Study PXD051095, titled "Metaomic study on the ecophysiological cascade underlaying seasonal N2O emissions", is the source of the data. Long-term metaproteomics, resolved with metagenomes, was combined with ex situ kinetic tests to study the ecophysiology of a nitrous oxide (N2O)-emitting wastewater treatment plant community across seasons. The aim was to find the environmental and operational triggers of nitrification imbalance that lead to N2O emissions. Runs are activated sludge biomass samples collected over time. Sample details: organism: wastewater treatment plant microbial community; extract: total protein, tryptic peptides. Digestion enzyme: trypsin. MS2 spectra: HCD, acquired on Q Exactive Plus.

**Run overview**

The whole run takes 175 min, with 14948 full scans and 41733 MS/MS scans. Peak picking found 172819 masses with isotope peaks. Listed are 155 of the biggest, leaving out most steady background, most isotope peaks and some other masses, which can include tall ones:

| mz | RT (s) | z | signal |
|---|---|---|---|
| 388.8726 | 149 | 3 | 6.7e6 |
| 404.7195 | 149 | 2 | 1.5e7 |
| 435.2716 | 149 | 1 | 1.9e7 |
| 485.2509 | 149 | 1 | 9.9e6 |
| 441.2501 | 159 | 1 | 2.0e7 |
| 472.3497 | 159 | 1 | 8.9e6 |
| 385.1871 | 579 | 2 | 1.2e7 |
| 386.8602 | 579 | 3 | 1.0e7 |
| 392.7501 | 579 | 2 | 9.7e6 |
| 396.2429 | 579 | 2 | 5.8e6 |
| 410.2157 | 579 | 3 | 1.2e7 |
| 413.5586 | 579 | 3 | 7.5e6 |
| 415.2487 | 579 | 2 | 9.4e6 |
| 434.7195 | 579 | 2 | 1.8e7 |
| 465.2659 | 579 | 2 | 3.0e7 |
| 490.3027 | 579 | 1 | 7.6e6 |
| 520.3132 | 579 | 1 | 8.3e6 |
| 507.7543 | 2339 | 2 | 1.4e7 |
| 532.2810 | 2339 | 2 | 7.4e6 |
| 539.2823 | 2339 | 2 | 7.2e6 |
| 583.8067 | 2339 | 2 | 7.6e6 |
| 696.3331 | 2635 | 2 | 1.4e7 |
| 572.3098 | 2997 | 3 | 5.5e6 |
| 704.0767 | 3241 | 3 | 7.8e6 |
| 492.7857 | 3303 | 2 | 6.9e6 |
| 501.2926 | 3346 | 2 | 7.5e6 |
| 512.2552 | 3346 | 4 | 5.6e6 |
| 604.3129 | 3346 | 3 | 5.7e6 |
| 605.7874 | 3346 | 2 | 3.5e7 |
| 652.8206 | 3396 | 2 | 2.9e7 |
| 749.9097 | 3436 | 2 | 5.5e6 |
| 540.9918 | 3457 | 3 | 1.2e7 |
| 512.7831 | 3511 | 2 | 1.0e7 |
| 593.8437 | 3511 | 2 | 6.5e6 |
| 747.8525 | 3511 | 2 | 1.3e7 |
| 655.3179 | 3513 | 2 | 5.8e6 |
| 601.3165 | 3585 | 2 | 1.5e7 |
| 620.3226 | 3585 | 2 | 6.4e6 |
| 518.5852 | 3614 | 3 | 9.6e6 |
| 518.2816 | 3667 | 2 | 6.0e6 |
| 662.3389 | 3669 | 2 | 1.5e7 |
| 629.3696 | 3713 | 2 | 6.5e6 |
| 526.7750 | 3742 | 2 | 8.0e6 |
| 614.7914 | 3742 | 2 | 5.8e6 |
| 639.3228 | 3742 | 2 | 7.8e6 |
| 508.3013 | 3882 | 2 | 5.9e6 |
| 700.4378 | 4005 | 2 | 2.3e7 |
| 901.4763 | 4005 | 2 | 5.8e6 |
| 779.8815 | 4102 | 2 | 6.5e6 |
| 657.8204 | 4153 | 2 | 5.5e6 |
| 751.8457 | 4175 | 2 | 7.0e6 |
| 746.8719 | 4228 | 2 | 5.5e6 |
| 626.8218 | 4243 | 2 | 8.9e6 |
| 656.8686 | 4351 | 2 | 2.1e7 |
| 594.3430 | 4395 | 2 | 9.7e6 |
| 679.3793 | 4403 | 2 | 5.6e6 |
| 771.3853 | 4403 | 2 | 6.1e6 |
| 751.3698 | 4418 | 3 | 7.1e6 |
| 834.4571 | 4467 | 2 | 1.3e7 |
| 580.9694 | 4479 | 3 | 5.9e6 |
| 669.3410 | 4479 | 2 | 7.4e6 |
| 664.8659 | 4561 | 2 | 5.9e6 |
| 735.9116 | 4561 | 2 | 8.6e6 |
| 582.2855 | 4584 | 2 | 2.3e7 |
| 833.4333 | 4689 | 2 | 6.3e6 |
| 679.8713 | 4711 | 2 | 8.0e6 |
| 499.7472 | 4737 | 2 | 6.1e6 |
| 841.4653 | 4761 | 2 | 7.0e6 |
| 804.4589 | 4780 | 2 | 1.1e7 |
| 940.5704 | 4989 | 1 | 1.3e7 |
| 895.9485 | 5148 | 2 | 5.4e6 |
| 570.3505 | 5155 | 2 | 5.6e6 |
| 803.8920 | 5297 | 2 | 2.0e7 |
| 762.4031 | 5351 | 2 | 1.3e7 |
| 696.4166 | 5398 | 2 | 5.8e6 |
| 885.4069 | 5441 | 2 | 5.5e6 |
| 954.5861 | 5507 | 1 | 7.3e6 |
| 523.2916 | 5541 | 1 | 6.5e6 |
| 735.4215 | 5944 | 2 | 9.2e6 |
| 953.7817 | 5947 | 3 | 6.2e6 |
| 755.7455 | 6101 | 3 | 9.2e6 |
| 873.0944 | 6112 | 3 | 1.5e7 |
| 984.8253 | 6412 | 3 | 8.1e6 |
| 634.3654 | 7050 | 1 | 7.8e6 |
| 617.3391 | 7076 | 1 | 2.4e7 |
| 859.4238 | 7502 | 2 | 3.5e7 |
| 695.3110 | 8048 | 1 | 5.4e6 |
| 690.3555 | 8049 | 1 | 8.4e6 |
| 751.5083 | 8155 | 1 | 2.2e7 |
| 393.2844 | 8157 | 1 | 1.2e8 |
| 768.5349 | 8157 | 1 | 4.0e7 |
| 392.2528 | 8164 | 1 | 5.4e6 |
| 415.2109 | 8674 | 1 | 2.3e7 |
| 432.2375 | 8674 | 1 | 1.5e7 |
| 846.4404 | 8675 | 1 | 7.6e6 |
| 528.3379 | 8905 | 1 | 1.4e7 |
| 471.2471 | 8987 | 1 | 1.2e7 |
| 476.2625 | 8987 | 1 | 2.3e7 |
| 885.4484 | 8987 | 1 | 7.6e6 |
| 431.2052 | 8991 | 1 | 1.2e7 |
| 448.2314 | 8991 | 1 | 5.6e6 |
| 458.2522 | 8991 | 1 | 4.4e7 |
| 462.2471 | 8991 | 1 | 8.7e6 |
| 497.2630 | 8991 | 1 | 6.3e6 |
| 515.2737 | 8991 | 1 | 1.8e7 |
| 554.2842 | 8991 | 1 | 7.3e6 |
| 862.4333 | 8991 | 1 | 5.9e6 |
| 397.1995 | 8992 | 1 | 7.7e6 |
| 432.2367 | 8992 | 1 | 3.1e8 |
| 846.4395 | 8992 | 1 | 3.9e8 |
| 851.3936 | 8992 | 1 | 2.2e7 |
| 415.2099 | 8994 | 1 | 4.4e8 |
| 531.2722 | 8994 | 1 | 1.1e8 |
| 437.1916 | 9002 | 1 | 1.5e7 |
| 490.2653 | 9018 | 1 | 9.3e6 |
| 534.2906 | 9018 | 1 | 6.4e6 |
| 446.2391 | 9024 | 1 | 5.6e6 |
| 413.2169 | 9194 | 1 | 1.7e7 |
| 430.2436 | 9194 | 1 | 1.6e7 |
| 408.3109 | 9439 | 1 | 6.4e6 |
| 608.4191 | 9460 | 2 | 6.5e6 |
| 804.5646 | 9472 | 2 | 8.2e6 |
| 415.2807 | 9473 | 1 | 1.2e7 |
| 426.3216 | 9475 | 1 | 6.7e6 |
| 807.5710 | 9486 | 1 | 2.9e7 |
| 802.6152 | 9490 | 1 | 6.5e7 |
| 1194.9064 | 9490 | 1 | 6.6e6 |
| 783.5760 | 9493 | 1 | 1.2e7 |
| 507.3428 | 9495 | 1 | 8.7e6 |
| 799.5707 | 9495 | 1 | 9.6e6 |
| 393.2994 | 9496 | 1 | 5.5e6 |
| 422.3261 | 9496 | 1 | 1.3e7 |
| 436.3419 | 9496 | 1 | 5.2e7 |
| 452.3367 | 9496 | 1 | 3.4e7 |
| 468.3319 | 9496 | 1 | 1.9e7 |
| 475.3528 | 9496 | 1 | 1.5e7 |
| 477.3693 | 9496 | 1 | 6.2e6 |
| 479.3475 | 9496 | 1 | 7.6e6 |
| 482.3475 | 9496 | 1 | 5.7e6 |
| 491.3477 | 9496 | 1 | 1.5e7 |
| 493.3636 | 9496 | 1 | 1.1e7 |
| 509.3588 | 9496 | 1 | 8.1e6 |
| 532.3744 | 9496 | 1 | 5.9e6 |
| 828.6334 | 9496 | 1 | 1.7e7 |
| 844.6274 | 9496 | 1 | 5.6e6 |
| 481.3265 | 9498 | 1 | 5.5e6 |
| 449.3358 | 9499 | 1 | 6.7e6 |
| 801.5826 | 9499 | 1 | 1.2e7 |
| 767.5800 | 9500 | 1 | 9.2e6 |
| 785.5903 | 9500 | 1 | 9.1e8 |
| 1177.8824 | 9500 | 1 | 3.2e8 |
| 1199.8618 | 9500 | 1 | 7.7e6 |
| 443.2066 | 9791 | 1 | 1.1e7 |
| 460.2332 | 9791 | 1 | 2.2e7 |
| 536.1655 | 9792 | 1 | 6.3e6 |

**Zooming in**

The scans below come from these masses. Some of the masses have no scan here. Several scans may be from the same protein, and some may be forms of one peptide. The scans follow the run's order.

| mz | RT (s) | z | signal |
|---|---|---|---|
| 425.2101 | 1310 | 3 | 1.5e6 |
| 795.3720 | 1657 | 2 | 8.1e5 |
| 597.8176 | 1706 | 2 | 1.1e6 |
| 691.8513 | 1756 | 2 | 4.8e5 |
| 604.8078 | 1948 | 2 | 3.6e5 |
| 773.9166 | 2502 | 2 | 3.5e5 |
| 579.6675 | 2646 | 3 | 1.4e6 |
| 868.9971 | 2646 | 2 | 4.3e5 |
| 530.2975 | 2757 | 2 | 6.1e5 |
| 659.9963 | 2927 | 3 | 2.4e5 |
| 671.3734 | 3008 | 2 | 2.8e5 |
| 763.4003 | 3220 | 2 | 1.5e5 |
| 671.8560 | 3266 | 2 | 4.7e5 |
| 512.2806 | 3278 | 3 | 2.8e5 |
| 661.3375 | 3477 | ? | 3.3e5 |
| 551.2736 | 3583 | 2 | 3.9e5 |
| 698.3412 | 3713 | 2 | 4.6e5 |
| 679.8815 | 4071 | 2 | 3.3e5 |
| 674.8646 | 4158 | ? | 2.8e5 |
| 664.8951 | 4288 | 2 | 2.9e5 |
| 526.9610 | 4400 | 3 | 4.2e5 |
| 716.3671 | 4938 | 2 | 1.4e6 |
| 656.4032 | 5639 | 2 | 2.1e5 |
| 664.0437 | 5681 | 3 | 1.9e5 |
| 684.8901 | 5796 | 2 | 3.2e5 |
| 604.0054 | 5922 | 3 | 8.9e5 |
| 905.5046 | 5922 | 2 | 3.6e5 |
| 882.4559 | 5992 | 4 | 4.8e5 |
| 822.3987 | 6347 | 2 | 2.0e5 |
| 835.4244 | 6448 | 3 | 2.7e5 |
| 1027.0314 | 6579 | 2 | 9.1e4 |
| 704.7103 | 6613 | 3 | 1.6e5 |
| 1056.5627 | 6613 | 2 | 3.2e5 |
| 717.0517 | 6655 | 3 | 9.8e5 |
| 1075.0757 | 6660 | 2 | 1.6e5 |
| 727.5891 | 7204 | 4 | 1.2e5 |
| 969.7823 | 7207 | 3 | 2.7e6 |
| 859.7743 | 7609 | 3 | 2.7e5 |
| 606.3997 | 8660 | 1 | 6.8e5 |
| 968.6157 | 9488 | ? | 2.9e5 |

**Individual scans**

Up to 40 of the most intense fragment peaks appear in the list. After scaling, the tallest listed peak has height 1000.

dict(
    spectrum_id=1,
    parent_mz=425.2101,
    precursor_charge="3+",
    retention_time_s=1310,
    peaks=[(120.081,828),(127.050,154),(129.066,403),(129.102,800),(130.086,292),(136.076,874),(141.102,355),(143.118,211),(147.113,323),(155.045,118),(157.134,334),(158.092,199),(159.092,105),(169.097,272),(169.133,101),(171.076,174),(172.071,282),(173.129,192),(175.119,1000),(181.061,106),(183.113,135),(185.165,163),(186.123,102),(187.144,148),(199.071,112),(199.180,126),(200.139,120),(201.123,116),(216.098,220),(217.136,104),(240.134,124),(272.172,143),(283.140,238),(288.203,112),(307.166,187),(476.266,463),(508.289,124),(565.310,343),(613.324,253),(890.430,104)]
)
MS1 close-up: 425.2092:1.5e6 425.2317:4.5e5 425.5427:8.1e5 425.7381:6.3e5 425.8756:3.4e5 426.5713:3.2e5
Best candidate: TNPANYHGMLR - 0.99
Source protein: Malate dehydrogenase (mdh, A0A080M1J8, Candidatus Accumulibacter)
Peak labels: 136.076 Y immonium | 158.092 y1-NH3 | 175.119 y1 | 199.071 b2-NH3 | 216.098 b2 | 283.140 int NPA | 288.203 y2 | 307.166 y5^2 | 476.266 y4 | 613.324 y5 | 890.430 y7

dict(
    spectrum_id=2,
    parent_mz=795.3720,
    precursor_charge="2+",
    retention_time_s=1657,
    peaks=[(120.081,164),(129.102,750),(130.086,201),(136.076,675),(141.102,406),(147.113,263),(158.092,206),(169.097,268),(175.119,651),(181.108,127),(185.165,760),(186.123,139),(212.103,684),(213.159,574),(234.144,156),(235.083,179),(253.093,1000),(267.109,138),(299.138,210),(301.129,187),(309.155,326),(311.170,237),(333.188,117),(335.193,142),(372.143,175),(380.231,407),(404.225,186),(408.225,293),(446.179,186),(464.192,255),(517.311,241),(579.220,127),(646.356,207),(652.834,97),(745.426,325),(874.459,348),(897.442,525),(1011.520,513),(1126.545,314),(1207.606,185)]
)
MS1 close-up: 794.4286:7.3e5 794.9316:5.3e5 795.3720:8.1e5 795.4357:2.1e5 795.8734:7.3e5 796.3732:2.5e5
Best candidate: YYHDHEVEIATGR - 0.99
Source protein: DUF1264 domain-containing protein (NIDE4058, D8P895, Nitrospira defluvii)
Peak labels: 136.076 Y immonium | 158.092 y1-NH3 | 175.119 y1 | 299.138 a2 | 333.188 y3 | 404.225 y4 | 446.179 b3-H2O | 464.192 b3 | 517.311 y5 | 579.220 b4 | 646.356 y6 | 745.426 y7 | 874.459 y8 | 1011.520 y9 | 1126.545 y10

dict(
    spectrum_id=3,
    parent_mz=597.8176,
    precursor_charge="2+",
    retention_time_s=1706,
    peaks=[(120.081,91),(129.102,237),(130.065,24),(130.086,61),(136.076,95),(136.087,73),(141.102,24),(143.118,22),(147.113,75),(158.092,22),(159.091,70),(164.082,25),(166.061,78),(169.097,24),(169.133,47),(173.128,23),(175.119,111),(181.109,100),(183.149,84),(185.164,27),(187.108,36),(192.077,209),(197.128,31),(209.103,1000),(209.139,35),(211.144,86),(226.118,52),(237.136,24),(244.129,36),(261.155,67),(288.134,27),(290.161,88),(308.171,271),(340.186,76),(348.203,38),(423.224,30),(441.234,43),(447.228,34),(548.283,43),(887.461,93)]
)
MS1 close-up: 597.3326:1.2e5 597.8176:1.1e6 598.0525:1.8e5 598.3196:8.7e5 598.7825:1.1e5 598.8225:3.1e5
Best candidate: AHVPLETWNK - 0.99
Source protein: DUF1264 domain-containing protein (NIDE4058, D8P895, Nitrospira defluvii)
Peak labels: 129.102 y1-H2O | 130.086 y1-NH3 | 147.113 y1 | 159.091 W immonium | 169.133 int VP-CO | 181.109 a2 | 183.149 int PL-CO | 197.128 int VP | 209.103 b2 | 209.139 int HV-CO | 211.144 int PL | 237.136 int HV | 244.129 y2-NH3 | 261.155 y2 | 288.134 int TW | 290.161 b3-H2O | 308.171 b3 | 340.186 int PLE | 441.234 int PLET | 548.283 y4 | 887.461 y7

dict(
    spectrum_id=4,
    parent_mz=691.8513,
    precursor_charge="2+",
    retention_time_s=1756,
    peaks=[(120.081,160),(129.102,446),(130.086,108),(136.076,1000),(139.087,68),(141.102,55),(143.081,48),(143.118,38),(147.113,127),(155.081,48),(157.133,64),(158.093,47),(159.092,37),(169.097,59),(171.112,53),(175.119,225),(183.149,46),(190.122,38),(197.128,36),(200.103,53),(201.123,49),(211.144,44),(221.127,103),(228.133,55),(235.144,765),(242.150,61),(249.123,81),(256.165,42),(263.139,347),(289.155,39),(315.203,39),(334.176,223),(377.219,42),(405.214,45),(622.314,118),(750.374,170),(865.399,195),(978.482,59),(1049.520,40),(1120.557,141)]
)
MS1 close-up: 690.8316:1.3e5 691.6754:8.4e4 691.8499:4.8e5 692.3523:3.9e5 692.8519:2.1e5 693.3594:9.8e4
Best candidate: YVAAIDQGTTSTR - 0.99
Source protein: Glycerol kinase (glpK, A0A936NDR4, Candidatus Neomicrothrix)
Peak labels: 136.076 Y immonium | 143.081 int AA | 143.118 int VA-CO | 158.093 y1-NH3 | 171.112 int VA | 175.119 y1 | 235.144 a2 | 242.150 int VAA | 256.165 int AAI | 263.139 b2 | 334.176 b3 | 377.219 a4 | 405.214 b4 | 622.314 y6 | 750.374 y7 | 865.399 y8 | 978.482 y9 | 1049.520 y10 | 1120.557 y11

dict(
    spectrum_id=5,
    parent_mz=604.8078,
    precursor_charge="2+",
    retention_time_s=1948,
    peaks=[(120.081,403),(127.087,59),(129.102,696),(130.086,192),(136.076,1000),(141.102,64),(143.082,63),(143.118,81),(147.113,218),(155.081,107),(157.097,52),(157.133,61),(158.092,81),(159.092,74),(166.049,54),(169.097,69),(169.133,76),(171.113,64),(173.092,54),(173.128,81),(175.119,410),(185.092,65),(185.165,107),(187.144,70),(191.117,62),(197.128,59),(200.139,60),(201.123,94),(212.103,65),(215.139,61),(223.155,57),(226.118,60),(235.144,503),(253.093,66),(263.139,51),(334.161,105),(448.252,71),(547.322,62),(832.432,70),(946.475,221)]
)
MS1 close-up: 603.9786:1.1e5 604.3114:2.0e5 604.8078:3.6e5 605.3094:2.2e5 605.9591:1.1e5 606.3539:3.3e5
Best candidate: YVGGPGMVTTAR - 0.80
Source protein: Ribulose bisphosphate carboxylase (CRU78_00135, A0A6A7RNG5, Candidatus Accumulibacter), if the peptide is right
Peak labels: 127.087 int GP-CO | 129.102 int VG-CO | 136.076 Y immonium | 155.081 int GP | 157.097 int VG | 158.092 y1-NH3 | 173.092 int TA | 173.128 int VT-CO | 175.119 y1 | 201.123 int VT | 212.103 int GGP | 235.144 a2 | 263.139 b2 | 448.252 y4 | 547.322 y5 | 832.432 y8 | 946.475 y10

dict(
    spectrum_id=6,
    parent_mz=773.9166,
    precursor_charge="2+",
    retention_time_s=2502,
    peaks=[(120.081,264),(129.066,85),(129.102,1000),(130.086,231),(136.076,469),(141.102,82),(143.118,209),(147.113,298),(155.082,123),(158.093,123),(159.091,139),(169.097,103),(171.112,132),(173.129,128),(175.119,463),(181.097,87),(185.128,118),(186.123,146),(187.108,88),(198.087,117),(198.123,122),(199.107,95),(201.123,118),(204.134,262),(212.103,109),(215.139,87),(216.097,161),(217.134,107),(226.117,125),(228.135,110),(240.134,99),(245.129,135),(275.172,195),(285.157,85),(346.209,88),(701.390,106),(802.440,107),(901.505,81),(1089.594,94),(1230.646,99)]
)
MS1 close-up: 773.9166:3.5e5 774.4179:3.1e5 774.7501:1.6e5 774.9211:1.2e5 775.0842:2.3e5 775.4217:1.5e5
Best candidate: KSTPFAAQVAAEAAGK - 0.90
Source protein: Small ribosomal subunit protein uS11 (rpsK, A0ABX1TXH6, Candidatus Accumulibacter)
Peak labels: 120.081 F immonium | 129.102 y1-H2O | 130.086 y1-NH3 | 147.113 y1 | 186.123 y2-H2O | 187.108 y2-NH3 | 198.123 b2-H2O | 199.107 b2-NH3 | 204.134 y2 | 275.172 y3 | 346.209 y4 | 1230.646 y13

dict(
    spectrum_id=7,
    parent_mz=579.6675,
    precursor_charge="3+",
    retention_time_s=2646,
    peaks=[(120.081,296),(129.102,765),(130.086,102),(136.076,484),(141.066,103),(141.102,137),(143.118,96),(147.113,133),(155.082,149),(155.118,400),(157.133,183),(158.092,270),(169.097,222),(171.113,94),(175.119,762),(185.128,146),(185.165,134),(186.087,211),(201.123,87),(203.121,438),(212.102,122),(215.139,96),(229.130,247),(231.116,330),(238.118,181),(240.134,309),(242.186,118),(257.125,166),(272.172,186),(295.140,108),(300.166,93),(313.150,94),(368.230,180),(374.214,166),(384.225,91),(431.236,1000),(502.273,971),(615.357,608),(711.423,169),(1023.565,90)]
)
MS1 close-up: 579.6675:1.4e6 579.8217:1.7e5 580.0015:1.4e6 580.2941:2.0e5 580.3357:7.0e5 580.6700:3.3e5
Best candidate: VMLKPAAPGTGVIAGGAAR - 0.90
Source protein: Small ribosomal subunit protein uS5 (rpsE, R4Z1I9, Candidatus Neomicrothrix)
Peak labels: 141.102 int PA-CO | 155.082 int PG | 157.133 int IA-CO | 158.092 y1-NH3 | 169.097 int PA | 175.119 y1 | 185.128 int IA | 186.087 int AGG | 203.121 a2 | 229.130 y2-NH3 | 231.116 b2 | 240.134 int PAA | 242.186 int LK | 257.125 int AGGA | 300.166 y3-NH3 | 313.150 int PGTG | 368.230 int KPAA | 374.214 y4 | 431.236 y5 | 502.273 y6 | 615.357 y7 | 711.423 b7 | 1023.565 b11

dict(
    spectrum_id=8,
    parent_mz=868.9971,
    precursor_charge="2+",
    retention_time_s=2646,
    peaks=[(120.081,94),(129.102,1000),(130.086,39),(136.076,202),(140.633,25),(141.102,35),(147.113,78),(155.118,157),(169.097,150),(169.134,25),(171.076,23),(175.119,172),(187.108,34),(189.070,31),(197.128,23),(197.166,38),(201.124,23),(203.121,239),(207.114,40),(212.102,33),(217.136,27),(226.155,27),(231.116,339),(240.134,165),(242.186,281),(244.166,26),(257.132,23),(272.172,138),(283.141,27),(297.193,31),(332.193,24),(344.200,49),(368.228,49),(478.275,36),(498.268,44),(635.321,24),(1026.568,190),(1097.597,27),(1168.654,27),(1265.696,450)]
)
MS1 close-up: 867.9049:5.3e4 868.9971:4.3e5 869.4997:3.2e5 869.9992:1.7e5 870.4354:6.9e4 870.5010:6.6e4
Best candidate: VMLKPAAPGTGVIAGGAAR - 0.90
Source protein: Small ribosomal subunit protein uS5 (rpsE, R4Z1I9, Candidatus Neomicrothrix)
Peak labels: 175.119 y1 | 203.121 a2 | 231.116 b2 | 240.134 int PAA | 297.193 int KPA | 344.200 b3 | 368.228 int KPAA | 1026.568 y12 | 1097.597 y13 | 1265.696 y15

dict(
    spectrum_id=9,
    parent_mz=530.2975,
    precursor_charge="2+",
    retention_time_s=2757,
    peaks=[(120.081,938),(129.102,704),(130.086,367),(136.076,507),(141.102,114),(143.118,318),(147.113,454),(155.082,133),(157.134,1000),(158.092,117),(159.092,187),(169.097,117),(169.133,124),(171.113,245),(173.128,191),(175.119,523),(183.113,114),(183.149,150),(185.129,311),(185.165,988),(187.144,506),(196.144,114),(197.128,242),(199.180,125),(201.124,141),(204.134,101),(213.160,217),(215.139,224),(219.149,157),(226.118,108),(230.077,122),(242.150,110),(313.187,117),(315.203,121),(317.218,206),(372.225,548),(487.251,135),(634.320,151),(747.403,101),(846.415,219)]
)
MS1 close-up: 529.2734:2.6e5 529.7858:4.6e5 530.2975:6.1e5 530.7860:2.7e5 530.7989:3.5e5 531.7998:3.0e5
Best candidate: ALQLFDGPAK - 0.50 / AIQLFDGPAK - 0.50
The sequence fits with Ile and with Leu.
Source protein: a variant or close relative of Ribulose bisphosphate carboxylase (CRU78_00135, A0A6A7RNG5, Candidatus Accumulibacter)
Peak labels under the best match: 120.081 F immonium | 129.102 y1-H2O | 130.086 y1-NH3 | 147.113 y1 | 157.134 a2 | 185.129 b2 | 201.124 y2-NH3 | 226.118 int GPA | 313.187 b3 | 315.203 y3 | 372.225 y4 | 487.251 y5 | 634.320 y6 | 747.403 y7

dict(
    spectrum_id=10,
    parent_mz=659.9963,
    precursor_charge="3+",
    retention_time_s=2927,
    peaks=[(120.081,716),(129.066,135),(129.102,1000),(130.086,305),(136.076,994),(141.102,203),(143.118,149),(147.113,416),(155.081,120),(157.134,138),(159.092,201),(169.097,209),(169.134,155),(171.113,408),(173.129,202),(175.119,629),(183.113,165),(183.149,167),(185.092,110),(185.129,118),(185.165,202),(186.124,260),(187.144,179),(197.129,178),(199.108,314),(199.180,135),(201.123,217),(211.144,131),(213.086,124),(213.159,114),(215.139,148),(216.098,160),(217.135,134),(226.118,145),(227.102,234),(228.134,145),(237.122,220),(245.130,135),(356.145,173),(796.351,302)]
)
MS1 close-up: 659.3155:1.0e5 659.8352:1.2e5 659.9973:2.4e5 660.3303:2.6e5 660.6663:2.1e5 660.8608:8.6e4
Best candidate: KGHYLNVTAPTPEEMYK - 0.60
Source protein: Ribulose bisphosphate carboxylase large chain (cbbL, A0A285BXG8, Nitrosomonas ureae), if the peptide is right
Peak labels: 129.102 y1-H2O | 130.086 y1-NH3 | 136.076 Y immonium | 147.113 y1 | 169.097 b2-NH3 | 186.124 b2 | 356.145 int PEE | 796.351 y6

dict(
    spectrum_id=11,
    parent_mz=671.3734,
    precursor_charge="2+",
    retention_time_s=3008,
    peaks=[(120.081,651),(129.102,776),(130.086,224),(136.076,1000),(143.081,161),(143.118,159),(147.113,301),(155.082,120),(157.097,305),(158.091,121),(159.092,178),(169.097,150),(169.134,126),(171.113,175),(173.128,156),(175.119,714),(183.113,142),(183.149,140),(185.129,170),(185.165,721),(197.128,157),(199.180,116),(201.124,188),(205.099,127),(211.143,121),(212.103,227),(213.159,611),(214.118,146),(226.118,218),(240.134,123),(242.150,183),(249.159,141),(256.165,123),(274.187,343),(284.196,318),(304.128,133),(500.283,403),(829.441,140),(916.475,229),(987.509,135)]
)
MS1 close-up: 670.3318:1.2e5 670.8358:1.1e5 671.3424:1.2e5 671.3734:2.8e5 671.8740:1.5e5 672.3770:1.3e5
Best candidate: VLAAASSLEPEVR - 0.99
Source protein: Large ribosomal subunit protein uL18 (rplR, A0ABX1TV40, Candidatus Accumulibacter)
Peak labels: 158.091 y1-NH3 | 175.119 y1 | 185.165 a2 | 213.159 b2 | 214.118 int AAA | 256.165 int LAA | 274.187 y2 | 284.196 b3 | 500.283 y4 | 829.441 y7 | 916.475 y8 | 987.509 y9

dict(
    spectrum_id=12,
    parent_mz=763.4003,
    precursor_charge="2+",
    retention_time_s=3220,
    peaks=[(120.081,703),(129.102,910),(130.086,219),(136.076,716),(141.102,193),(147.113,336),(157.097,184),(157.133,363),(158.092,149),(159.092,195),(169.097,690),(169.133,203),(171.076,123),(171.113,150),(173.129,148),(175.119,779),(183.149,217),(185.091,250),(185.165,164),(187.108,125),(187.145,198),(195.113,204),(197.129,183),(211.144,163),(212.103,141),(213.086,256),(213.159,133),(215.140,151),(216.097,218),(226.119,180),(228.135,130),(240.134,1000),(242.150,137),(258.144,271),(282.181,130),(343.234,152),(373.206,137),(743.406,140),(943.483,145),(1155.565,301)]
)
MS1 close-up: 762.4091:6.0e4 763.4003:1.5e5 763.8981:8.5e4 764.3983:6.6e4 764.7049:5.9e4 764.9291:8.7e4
Best candidate: VSAIPDEAPTELQR - 0.90
Source protein: Selenate ABC transporter substrate-binding protein (E4Q23_07530, A0ABX1TXQ7, Candidatus Accumulibacter)
Peak labels: 158.092 y1-NH3 | 169.097 b2-H2O | 175.119 y1 | 187.108 b2 | 240.134 b3-H2O | 258.144 b3 | 282.181 int AIP | 743.406 y6 | 943.483 y8 | 1155.565 y10

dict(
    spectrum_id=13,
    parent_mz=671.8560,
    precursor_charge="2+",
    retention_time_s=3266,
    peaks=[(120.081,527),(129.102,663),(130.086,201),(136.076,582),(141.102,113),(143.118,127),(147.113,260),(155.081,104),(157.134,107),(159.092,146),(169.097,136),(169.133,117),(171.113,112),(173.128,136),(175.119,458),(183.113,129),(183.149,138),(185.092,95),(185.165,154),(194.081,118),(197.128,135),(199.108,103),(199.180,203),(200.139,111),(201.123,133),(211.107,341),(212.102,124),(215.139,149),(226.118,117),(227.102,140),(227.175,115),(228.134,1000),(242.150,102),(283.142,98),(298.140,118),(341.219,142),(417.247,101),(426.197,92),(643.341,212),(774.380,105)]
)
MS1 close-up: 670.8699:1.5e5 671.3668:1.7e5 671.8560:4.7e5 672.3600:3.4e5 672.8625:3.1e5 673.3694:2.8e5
Best candidate: VQILDMPEAQAK - 0.99
Source protein: DUF1264 domain-containing protein (NIDE4058, D8P895, Nitrospira defluvii)
Peak labels: 129.102 y1-H2O | 130.086 y1-NH3 | 147.113 y1 | 200.139 a2 | 201.123 y2-NH3 | 211.107 b2-NH3 | 228.134 b2 | 298.140 int PEA | 341.219 b3 | 417.247 y4 | 426.197 int PEAQ | 643.341 y6 | 774.380 y7

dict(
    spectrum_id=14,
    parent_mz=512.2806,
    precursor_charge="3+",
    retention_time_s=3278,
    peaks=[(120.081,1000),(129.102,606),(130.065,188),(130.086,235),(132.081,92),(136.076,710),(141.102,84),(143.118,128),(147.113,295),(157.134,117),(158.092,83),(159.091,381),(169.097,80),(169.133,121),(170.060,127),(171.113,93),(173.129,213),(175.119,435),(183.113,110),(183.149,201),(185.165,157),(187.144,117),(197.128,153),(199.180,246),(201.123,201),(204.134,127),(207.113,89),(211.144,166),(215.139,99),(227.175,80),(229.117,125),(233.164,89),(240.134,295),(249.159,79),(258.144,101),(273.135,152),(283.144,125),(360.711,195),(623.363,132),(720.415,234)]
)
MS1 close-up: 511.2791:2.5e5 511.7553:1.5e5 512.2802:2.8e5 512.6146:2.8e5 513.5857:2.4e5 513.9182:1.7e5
Best candidate: GSLLIDTDPPLHTR - 0.90
Source protein: Putative Steroid C27-monooxygenase (BN381_60085, R4Z6B3, Candidatus Neomicrothrix)
Peak labels: 158.092 y1-NH3 | 175.119 y1 | 240.134 b3-H2O | 258.144 b3 | 360.711 y6^2 | 623.363 y5 | 720.415 y6

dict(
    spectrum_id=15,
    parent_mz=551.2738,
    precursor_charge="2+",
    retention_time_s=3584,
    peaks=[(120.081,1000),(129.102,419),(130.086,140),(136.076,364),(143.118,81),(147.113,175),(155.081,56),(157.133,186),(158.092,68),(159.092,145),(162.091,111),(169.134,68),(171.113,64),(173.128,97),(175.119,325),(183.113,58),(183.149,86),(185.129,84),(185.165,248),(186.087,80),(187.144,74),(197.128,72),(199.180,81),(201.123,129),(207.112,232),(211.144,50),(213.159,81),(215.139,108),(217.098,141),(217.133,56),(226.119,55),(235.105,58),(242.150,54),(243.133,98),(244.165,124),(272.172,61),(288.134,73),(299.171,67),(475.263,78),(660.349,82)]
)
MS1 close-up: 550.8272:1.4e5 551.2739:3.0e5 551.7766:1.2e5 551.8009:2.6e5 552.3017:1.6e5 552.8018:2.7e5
Best candidate: FSAINMSGFK - 0.50
Source protein: Cold shock-like protein CspA (C8R28_1001111, A0A0S3AGH0, Nitrosomonas ureae), if the peptide is right
Peak labels: 120.081 F immonium | 129.102 y1-H2O | 130.086 y1-NH3 | 147.113 y1 | 207.112 a2 | 217.098 b2-H2O | 235.105 b2 | 288.134 b3-H2O | 299.171 int AIN

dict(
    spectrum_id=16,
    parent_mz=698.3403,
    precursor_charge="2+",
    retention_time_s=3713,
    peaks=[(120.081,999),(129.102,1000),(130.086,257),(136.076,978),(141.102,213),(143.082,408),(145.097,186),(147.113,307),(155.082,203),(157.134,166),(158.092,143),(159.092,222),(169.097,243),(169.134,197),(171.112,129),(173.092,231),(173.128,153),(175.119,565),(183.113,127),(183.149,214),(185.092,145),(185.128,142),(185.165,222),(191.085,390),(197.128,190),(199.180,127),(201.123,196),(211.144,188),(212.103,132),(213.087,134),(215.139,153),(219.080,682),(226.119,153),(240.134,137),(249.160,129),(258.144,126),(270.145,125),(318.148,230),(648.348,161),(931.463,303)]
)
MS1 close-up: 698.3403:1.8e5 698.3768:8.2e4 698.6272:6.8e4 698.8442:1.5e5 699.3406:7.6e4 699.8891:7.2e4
Best candidate: SMVFPGEGPGVYR - 0.90
Source protein: N-acyl-D-glucosamine 2-epimerase (ACCUM_1844, A0A5S4ESE2, Candidatus Accumulibacter)
Peak labels: 120.081 F immonium | 136.076 Y immonium | 155.082 int PG | 158.092 y1-NH3 | 175.119 y1 | 191.085 a2 | 212.103 int GPG | 219.080 b2 | 318.148 b3 | 648.348 y6 | 931.463 y9

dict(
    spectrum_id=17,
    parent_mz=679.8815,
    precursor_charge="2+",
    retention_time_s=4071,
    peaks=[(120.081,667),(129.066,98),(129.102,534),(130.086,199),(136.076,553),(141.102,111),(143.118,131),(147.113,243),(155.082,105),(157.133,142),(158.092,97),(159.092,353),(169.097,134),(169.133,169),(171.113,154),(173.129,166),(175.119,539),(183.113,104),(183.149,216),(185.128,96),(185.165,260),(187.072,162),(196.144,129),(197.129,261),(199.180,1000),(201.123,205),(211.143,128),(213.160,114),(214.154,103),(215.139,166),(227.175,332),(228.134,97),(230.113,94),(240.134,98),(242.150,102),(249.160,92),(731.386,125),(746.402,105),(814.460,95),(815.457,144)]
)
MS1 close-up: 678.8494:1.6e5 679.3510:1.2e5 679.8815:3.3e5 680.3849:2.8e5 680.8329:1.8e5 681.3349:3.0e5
Best candidate: LIADSITQQLEK - 0.55
Source protein: Small ribosomal subunit protein uS3 (rpsC, A0ABX1TXF7, Candidatus Accumulibacter), if the peptide is right
Peak labels: 129.102 y1-H2O | 130.086 y1-NH3 | 147.113 y1 | 199.180 a2 | 227.175 b2 | 746.402 y6

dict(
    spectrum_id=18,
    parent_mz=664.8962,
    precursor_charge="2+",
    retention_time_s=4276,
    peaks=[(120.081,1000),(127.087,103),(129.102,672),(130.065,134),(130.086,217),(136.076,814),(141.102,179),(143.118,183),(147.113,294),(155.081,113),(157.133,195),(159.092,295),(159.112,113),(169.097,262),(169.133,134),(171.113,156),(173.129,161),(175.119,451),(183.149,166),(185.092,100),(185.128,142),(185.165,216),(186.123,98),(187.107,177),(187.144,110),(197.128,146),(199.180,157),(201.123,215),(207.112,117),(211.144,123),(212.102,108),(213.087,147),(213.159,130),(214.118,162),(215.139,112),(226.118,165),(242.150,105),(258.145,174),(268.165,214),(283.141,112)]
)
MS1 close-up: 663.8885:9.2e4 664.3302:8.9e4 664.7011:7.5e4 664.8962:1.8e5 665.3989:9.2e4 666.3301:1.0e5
Best candidate: VSVAIVDQSGLLK - 0.60
Source protein: Uncharacterized conserved protein GlcG, DUF336 family (SAMN05421510_102524, A0A1H9DX52, Nitrosomonas ureae), if the peptide is right
Peak labels: 129.102 y1-H2O | 130.086 y1-NH3 | 147.113 y1 | 159.112 a2 | 169.097 b2-H2O | 187.107 b2 | 268.165 b3-H2O

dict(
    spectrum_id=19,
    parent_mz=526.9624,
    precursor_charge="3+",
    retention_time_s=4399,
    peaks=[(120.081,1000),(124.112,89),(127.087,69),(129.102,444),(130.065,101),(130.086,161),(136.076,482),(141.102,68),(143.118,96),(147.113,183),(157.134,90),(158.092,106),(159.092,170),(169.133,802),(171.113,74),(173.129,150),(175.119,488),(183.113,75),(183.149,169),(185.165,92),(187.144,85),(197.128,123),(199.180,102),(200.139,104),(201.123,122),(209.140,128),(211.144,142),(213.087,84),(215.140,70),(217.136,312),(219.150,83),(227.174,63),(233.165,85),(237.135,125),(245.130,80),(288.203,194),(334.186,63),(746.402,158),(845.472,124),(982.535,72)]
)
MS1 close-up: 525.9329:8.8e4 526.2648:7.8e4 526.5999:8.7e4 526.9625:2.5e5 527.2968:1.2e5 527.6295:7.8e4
Best candidate: IMGVPVHVSIEEIR - 0.90
Source protein: Small ribosomal subunit protein uS3 (rpsC, A0ABX1TXF7, Candidatus Accumulibacter)
Peak labels: 158.092 y1-NH3 | 175.119 y1 | 217.136 a2 | 245.130 b2 | 288.203 y2 | 334.186 int PVH | 746.402 y6 | 845.472 y7 | 982.535 y8

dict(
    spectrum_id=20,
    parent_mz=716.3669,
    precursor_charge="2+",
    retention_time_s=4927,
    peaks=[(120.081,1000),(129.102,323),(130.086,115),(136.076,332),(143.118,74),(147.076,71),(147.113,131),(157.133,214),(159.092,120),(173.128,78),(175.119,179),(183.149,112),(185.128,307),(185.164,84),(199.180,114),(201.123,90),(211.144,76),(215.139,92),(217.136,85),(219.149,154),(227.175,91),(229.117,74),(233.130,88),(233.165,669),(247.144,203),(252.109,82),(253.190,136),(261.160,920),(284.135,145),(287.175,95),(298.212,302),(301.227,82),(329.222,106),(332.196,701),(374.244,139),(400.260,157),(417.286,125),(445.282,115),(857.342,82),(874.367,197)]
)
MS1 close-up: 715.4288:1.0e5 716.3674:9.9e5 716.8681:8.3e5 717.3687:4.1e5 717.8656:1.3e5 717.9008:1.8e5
Best candidate: FLALLPYTDNHQ - 0.99
Source protein: Small ribosomal subunit protein bS18 (rpsR, A0ABX1U2L5, Candidatus Accumulibacter)
Peak labels: 120.081 F immonium | 136.076 Y immonium | 147.076 y1 | 157.133 int LA-CO | 183.149 int LP-CO | 185.128 int LA | 199.180 int LL-CO | 211.144 int LP | 227.175 int LL | 233.165 a2 | 252.109 int NH | 261.160 b2 | 284.135 y2 | 298.212 int LAL | 332.196 b3 | 417.286 a4 | 445.282 b4 | 857.342 y7-NH3 | 874.367 y7

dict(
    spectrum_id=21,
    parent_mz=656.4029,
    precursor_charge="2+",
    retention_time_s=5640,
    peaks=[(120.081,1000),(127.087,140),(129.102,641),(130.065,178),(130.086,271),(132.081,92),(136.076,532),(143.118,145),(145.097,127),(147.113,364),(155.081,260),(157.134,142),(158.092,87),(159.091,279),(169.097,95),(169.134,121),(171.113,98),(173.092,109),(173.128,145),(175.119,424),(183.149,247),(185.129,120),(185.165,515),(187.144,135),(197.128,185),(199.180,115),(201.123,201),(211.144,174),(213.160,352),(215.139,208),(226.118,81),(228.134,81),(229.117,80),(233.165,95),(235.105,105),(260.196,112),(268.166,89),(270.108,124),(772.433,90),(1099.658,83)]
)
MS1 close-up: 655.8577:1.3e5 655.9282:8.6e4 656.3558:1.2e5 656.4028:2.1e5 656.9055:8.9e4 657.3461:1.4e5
Best candidate: IVLTLLNELQR - 0.90
Source protein: Probable acetyl-CoA acetyltransferase (phaA, R4YXK8, Candidatus Neomicrothrix)
Peak labels: 158.092 y1-NH3 | 175.119 y1 | 185.165 a2 | 213.160 b2 | 772.433 y6 | 1099.658 y9

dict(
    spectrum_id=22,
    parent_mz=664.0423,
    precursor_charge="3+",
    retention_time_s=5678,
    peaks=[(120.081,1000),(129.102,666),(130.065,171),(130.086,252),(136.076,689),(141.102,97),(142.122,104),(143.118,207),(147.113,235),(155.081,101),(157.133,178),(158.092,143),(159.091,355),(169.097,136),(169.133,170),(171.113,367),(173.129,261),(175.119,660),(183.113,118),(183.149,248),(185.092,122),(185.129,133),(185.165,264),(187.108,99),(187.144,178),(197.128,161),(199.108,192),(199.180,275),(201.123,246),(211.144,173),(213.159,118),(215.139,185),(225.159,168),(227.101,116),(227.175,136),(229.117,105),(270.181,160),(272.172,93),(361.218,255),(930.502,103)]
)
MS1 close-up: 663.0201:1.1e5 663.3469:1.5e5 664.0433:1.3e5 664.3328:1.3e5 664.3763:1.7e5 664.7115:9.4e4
Best candidate: IGVLGITSYRPFPIDSVR - 0.90
Source protein: Pyruvate:ferredoxin oxidoreductase, alpha subunit (ACCUM_3592, A0A5S4ENP0, Candidatus Accumulibacter)
Peak labels: 120.081 F immonium | 136.076 Y immonium | 143.118 a2 | 158.092 y1-NH3 | 171.113 b2 | 175.119 y1 | 270.181 b3 | 361.218 y3 | 930.502 y8

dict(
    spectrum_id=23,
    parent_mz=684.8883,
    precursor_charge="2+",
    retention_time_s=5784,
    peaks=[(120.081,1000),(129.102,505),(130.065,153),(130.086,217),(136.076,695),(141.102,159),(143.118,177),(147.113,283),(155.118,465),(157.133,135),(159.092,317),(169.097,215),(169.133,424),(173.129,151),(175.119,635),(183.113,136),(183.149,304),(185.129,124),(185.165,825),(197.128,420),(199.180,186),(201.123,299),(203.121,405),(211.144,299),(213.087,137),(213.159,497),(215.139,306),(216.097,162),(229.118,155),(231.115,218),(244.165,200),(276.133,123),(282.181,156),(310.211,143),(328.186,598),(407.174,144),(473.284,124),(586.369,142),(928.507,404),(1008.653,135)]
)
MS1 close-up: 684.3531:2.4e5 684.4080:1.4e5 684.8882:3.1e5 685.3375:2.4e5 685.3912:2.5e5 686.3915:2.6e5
Best candidate: VLDLPALLETER - 0.90
Source protein: 3-methylmercaptopropionyl-CoA dehydrogenase (BN381_300026, R4YZ48, Candidatus Neomicrothrix)
Peak labels: 175.119 y1 | 185.165 a2 | 213.159 b2 | 282.181 int LPA | 328.186 b3 | 928.507 y8

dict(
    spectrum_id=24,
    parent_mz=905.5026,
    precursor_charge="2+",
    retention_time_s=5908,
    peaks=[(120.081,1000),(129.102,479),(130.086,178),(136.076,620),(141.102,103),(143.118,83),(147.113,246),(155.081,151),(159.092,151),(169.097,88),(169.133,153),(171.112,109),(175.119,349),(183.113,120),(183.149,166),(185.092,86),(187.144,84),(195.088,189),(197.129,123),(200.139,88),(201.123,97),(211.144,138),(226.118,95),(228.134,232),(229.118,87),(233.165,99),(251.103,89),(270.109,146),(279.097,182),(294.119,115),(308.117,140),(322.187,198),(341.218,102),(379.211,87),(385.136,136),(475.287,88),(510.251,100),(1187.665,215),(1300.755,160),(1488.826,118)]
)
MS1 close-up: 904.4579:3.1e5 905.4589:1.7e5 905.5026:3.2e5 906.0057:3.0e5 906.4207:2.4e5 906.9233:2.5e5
Best candidate: IAHGMLSASLISAVLGNR - 0.90
Source protein: (R)-specific enoyl-CoA hydratase (phaJ, A0A080LVX2, Candidatus Accumulibacter)
Peak labels: 175.119 y1 | 322.187 b3 | 379.211 b4 | 510.251 b5 | 1187.665 y12 | 1300.755 y13 | 1488.826 y15

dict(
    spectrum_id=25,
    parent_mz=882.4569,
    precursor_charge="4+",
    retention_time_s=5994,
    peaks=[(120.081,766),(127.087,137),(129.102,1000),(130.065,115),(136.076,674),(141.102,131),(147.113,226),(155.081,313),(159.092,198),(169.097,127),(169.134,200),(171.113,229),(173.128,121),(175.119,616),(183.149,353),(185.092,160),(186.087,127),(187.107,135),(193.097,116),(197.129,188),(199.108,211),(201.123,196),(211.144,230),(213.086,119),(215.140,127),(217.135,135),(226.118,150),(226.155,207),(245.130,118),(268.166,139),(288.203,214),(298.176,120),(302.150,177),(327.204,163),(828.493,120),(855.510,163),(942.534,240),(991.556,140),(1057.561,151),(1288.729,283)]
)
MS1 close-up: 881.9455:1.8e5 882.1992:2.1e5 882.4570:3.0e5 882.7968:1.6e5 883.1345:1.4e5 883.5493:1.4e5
Best candidate: LPGFFANLGHGNVINTSGGGSYGHIDSPAAGAISLR with an M+2 precursor - 0.50
Source protein: Ribulose bisphosphate carboxylase (CRU78_00135, A0A6A7RNG5, Candidatus Accumulibacter), if the peptide is right
Peak labels: 120.081 F immonium | 136.076 Y immonium | 175.119 y1 | 183.149 a2 | 211.144 b2 | 268.166 b3 | 288.203 y2 | 302.150 int PGF | 327.204 int NVI | 855.510 y9 | 942.534 y10 | 1057.561 y11

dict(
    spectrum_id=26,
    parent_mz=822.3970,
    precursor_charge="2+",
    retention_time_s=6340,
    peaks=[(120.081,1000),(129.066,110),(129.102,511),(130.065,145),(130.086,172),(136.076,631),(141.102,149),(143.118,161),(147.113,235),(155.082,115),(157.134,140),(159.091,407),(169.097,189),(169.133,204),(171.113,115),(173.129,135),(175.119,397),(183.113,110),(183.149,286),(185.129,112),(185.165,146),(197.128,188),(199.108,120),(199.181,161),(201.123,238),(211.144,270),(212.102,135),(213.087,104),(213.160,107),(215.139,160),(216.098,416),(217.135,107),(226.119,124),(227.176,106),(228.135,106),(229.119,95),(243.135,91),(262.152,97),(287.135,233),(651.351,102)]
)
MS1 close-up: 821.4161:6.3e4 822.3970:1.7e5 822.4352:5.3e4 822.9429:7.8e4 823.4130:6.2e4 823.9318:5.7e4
Best candidate: SQALSEVYDLFESR - 0.90
Source protein: Putative CBS domain containing membrane protein (BN381_90032, R4Z772, Candidatus Neomicrothrix)
Peak labels: 120.081 F immonium | 136.076 Y immonium | 175.119 y1 | 216.098 b2 | 262.152 y2 | 287.135 b3 | 651.351 y5

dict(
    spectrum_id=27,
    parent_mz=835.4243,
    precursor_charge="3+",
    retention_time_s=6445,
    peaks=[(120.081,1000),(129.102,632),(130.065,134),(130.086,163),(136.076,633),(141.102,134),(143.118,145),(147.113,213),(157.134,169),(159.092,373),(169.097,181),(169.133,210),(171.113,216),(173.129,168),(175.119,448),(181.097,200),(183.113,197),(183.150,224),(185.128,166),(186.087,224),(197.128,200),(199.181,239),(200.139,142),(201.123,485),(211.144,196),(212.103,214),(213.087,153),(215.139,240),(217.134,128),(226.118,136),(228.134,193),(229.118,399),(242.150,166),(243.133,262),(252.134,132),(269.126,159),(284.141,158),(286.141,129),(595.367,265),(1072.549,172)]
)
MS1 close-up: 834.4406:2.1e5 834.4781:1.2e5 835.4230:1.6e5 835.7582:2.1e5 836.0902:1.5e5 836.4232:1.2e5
Best candidate: VEGQTVPTAFMATVAAYGDHVALR - 0.60
Source protein: Acyl-CoA synthetase (BN381_70027, R4Z3Q1, Candidatus Neomicrothrix), if the peptide is right
Peak labels: 120.081 F immonium | 136.076 Y immonium | 175.119 y1 | 201.123 a2 | 229.118 b2 | 242.150 int VAA | 286.141 b3 | 595.367 y5 | 1072.549 y10

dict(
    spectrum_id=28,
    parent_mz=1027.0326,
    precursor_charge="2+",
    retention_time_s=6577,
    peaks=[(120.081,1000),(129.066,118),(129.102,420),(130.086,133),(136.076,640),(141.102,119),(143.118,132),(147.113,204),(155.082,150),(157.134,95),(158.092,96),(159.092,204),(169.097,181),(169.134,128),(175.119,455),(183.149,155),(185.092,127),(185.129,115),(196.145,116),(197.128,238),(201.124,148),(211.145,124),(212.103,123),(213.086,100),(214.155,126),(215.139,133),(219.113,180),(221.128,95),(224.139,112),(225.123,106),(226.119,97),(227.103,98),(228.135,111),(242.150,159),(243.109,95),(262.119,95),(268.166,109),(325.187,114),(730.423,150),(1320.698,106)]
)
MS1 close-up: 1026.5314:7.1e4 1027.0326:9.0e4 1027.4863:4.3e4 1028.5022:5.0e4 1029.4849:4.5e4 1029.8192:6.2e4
Best candidate: QLTFNQYAEQVATAAAGLR with an M+1 precursor - 0.60
Source protein: Acyl-CoA synthetase (BN381_70027, R4Z3Q1, Candidatus Neomicrothrix), if the peptide is right
Peak labels: 120.081 F immonium | 129.066 int AG | 136.076 Y immonium | 158.092 y1-NH3 | 175.119 y1 | 197.128 int LT-H2O | 214.155 a2 | 215.139 int LT | 224.139 b2-H2O | 225.123 b2-NH3 | 228.135 int QV | 242.150 b2 | 243.109 int NQ | 262.119 int FN | 325.187 b3-H2O | 730.423 y8 | 1320.698 y13

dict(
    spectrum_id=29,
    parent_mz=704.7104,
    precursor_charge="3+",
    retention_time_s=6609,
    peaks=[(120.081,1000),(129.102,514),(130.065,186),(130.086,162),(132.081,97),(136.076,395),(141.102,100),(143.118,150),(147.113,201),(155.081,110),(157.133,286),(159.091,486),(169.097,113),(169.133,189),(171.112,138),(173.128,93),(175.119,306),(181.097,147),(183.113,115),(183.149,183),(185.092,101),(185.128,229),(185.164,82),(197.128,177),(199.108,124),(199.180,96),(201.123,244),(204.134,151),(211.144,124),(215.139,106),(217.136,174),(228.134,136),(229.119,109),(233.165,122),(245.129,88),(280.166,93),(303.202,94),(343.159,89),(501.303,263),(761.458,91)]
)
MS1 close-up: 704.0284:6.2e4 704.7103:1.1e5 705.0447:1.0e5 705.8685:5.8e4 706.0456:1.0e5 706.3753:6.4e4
Best candidate: ALINDPVWNNDVFLPTVGK - 0.90
Source protein: Malate dehydrogenase (mdh, A0A080M1J8, Candidatus Accumulibacter)
Peak labels: 120.081 F immonium | 129.102 y1-H2O | 130.086 y1-NH3 | 147.113 y1 | 157.133 a2 | 159.091 W immonium | 185.128 b2 | 204.134 y2 | 303.202 y3 | 343.159 int IND | 501.303 y5 | 761.458 y7

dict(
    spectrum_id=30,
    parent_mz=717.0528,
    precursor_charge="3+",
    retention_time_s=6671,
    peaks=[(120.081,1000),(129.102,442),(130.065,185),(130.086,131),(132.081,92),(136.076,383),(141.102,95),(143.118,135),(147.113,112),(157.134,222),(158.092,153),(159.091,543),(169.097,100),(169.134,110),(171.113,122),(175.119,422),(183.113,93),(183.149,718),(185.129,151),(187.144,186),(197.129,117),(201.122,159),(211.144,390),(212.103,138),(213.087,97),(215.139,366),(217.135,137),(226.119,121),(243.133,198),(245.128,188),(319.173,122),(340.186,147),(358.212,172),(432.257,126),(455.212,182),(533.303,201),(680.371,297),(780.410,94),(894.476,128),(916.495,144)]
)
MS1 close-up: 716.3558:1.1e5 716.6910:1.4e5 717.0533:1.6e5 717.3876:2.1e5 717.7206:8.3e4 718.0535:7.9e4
Best candidate: AIDKPFLMPIEDVFTISGR - 0.90
Source protein: Elongation factor Tu (tufA, D8PCT7, Nitrospira defluvii)
Peak labels: 120.081 F immonium | 157.134 a2 | 158.092 y1-NH3 | 175.119 y1 | 185.129 b2 | 319.173 y3 | 340.186 int PIE | 358.212 int PFL | 432.257 y4 | 455.212 int PIED | 533.303 y5 | 680.371 y6 | 894.476 y8 | 916.495 b8

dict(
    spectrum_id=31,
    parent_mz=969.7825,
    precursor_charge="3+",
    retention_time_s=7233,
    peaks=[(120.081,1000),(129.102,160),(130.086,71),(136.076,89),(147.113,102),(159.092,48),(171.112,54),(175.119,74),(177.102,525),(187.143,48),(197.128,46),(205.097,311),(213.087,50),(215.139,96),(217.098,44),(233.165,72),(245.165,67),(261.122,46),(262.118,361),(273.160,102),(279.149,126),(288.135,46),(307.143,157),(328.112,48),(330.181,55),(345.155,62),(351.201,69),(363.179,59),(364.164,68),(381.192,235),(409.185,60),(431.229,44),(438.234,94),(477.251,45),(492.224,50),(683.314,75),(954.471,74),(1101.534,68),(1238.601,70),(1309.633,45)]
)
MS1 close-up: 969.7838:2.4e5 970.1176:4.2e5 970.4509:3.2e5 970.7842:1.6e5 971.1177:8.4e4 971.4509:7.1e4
Best candidate: GFGFITPDDGSEDLFAHFSAINMSGFK - 0.90
Source protein: Cold shock-like protein CspA (C8R28_1001111, A0A0S3AGH0, Nitrosomonas ureae)
Peak labels: 120.081 F immonium | 129.102 y1-H2O | 130.086 y1-NH3 | 147.113 y1 | 177.102 a2 | 187.143 int IT-CO | 197.128 int IT-H2O | 205.097 b2 | 213.087 int PD | 215.139 int IT | 262.118 b3 | 328.112 int PDD | 351.201 y3 | 381.192 a4 | 409.185 b4 | 438.234 y4 | 683.314 y6 | 954.471 y9 | 1101.534 y10 | 1238.601 y11 | 1309.633 y12

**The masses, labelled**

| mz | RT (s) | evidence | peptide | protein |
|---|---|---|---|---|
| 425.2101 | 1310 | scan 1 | TNPANYHGMLR | mdh |
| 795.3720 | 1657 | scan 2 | YYHDHEVEIATGR | DUF1264 domain-containing protein (D8P895) |
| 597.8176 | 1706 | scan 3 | AHVPLETWNK | DUF1264 domain-containing protein (D8P895) |
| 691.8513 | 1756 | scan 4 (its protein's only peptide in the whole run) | YVAAIDQGTTSTR | glpK (rests on one peptide) |
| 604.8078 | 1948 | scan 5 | YVGGPGMVTTAR (uncertain) | Ribulose bisphosphate carboxylase (A0A6A7RNG5), if the peptide is right |
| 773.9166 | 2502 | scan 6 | KSTPFAAQVAAEAAGK | rpsK |
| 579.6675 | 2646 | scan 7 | VMLKPAAPGTGVIAGGAAR | rpsE |
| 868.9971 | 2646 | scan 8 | VMLKPAAPGTGVIAGGAAR | rpsE |
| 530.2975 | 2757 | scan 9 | ALQLFDGPAK (I or L uncertain) | a variant or close relative of Ribulose bisphosphate carboxylase (A0A6A7RNG5) |
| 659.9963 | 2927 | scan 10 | KGHYLNVTAPTPEEMYK (uncertain) | cbbL, if the peptide is right |
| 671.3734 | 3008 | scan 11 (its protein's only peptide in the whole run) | VLAAASSLEPEVR | rplR (rests on one peptide) |
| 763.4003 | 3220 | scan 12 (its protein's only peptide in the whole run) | VSAIPDEAPTELQR | Selenate ABC transporter substrate-binding protein (A0ABX1TXQ7) (rests on one peptide) |
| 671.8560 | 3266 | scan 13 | VQILDMPEAQAK | DUF1264 domain-containing protein (D8P895) |
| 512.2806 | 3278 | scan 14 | GSLLIDTDPPLHTR | Putative Steroid C27-monooxygenase (R4Z6B3) |
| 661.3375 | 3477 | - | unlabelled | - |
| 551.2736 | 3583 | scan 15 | FSAINMSGFK (only a guess) | Cold shock-like protein CspA (A0A0S3AGH0), if the peptide is right |
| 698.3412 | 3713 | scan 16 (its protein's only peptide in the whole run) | SMVFPGEGPGVYR | N-acyl-D-glucosamine 2-epimerase (A0A5S4ESE2) (rests on one peptide) |
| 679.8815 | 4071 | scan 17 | LIADSITQQLEK (uncertain) | rpsC, if the peptide is right |
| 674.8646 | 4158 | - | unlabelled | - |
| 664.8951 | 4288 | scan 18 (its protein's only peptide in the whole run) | VSVAIVDQSGLLK (uncertain) | Uncharacterized conserved protein GlcG, DUF336 family (A0A1H9DX52), if the peptide is right (rests on one peptide) |
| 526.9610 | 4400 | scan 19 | IMGVPVHVSIEEIR | rpsC |
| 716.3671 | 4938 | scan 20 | FLALLPYTDNHQ | rpsR |
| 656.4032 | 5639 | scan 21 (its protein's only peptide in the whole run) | IVLTLLNELQR | phaA (rests on one peptide) |
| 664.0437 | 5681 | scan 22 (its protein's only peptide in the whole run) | IGVLGITSYRPFPIDSVR | Pyruvate:ferredoxin oxidoreductase, alpha subunit (A0A5S4ENP0) (rests on one peptide) |
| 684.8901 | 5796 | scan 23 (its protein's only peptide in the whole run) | VLDLPALLETER | 3-methylmercaptopropionyl-CoA dehydrogenase (R4YZ48) (rests on one peptide) |
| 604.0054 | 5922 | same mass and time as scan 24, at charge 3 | IAHGMLSASLISAVLGNR | phaJ |
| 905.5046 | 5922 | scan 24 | IAHGMLSASLISAVLGNR | phaJ |
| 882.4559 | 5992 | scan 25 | LPGFFANLGHGNVINTSGGGSYGHIDSPAAGAISLR with an M+2 precursor (only a guess) | Ribulose bisphosphate carboxylase (A0A6A7RNG5), if the peptide is right |
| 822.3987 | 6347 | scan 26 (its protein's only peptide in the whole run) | SQALSEVYDLFESR | Putative CBS domain containing membrane protein (R4Z772) (rests on one peptide) |
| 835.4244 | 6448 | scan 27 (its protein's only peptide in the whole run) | VEGQTVPTAFMATVAAYGDHVALR (uncertain) | Acyl-CoA synthetase (R4Z3Q1), if the peptide is right (rests on one peptide) |
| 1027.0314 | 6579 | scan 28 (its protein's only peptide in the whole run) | QLTFNQYAEQVATAAAGLR with an M+1 precursor (uncertain) | Acyl-CoA synthetase (R4Z3Q1), if the peptide is right (rests on one peptide) |
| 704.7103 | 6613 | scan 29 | ALINDPVWNNDVFLPTVGK | mdh |
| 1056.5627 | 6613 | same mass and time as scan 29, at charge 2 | ALINDPVWNNDVFLPTVGK | mdh |
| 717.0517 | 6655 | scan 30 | AIDKPFLMPIEDVFTISGR | tufA |
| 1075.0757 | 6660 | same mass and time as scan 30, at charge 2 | AIDKPFLMPIEDVFTISGR | tufA |
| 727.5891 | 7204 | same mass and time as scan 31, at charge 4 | GFGFITPDDGSEDLFAHFSAINMSGFK | Cold shock-like protein CspA (A0A0S3AGH0) |
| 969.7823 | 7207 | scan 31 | GFGFITPDDGSEDLFAHFSAINMSGFK | Cold shock-like protein CspA (A0A0S3AGH0) |
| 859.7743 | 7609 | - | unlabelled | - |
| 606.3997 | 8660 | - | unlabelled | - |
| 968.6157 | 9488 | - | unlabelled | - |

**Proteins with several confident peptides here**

- Scans 1 and 29: 2 peptides of Malate dehydrogenase (mdh, A0A080M1J8, Candidatus Accumulibacter). These scans cover residues 151-161 and 211-229 of its 328 residues.
- Scans 2, 3 and 13: 3 peptides of DUF1264 domain-containing protein (NIDE4058, D8P895, Nitrospira defluvii). These scans cover residues 109-143 of its 184 residues.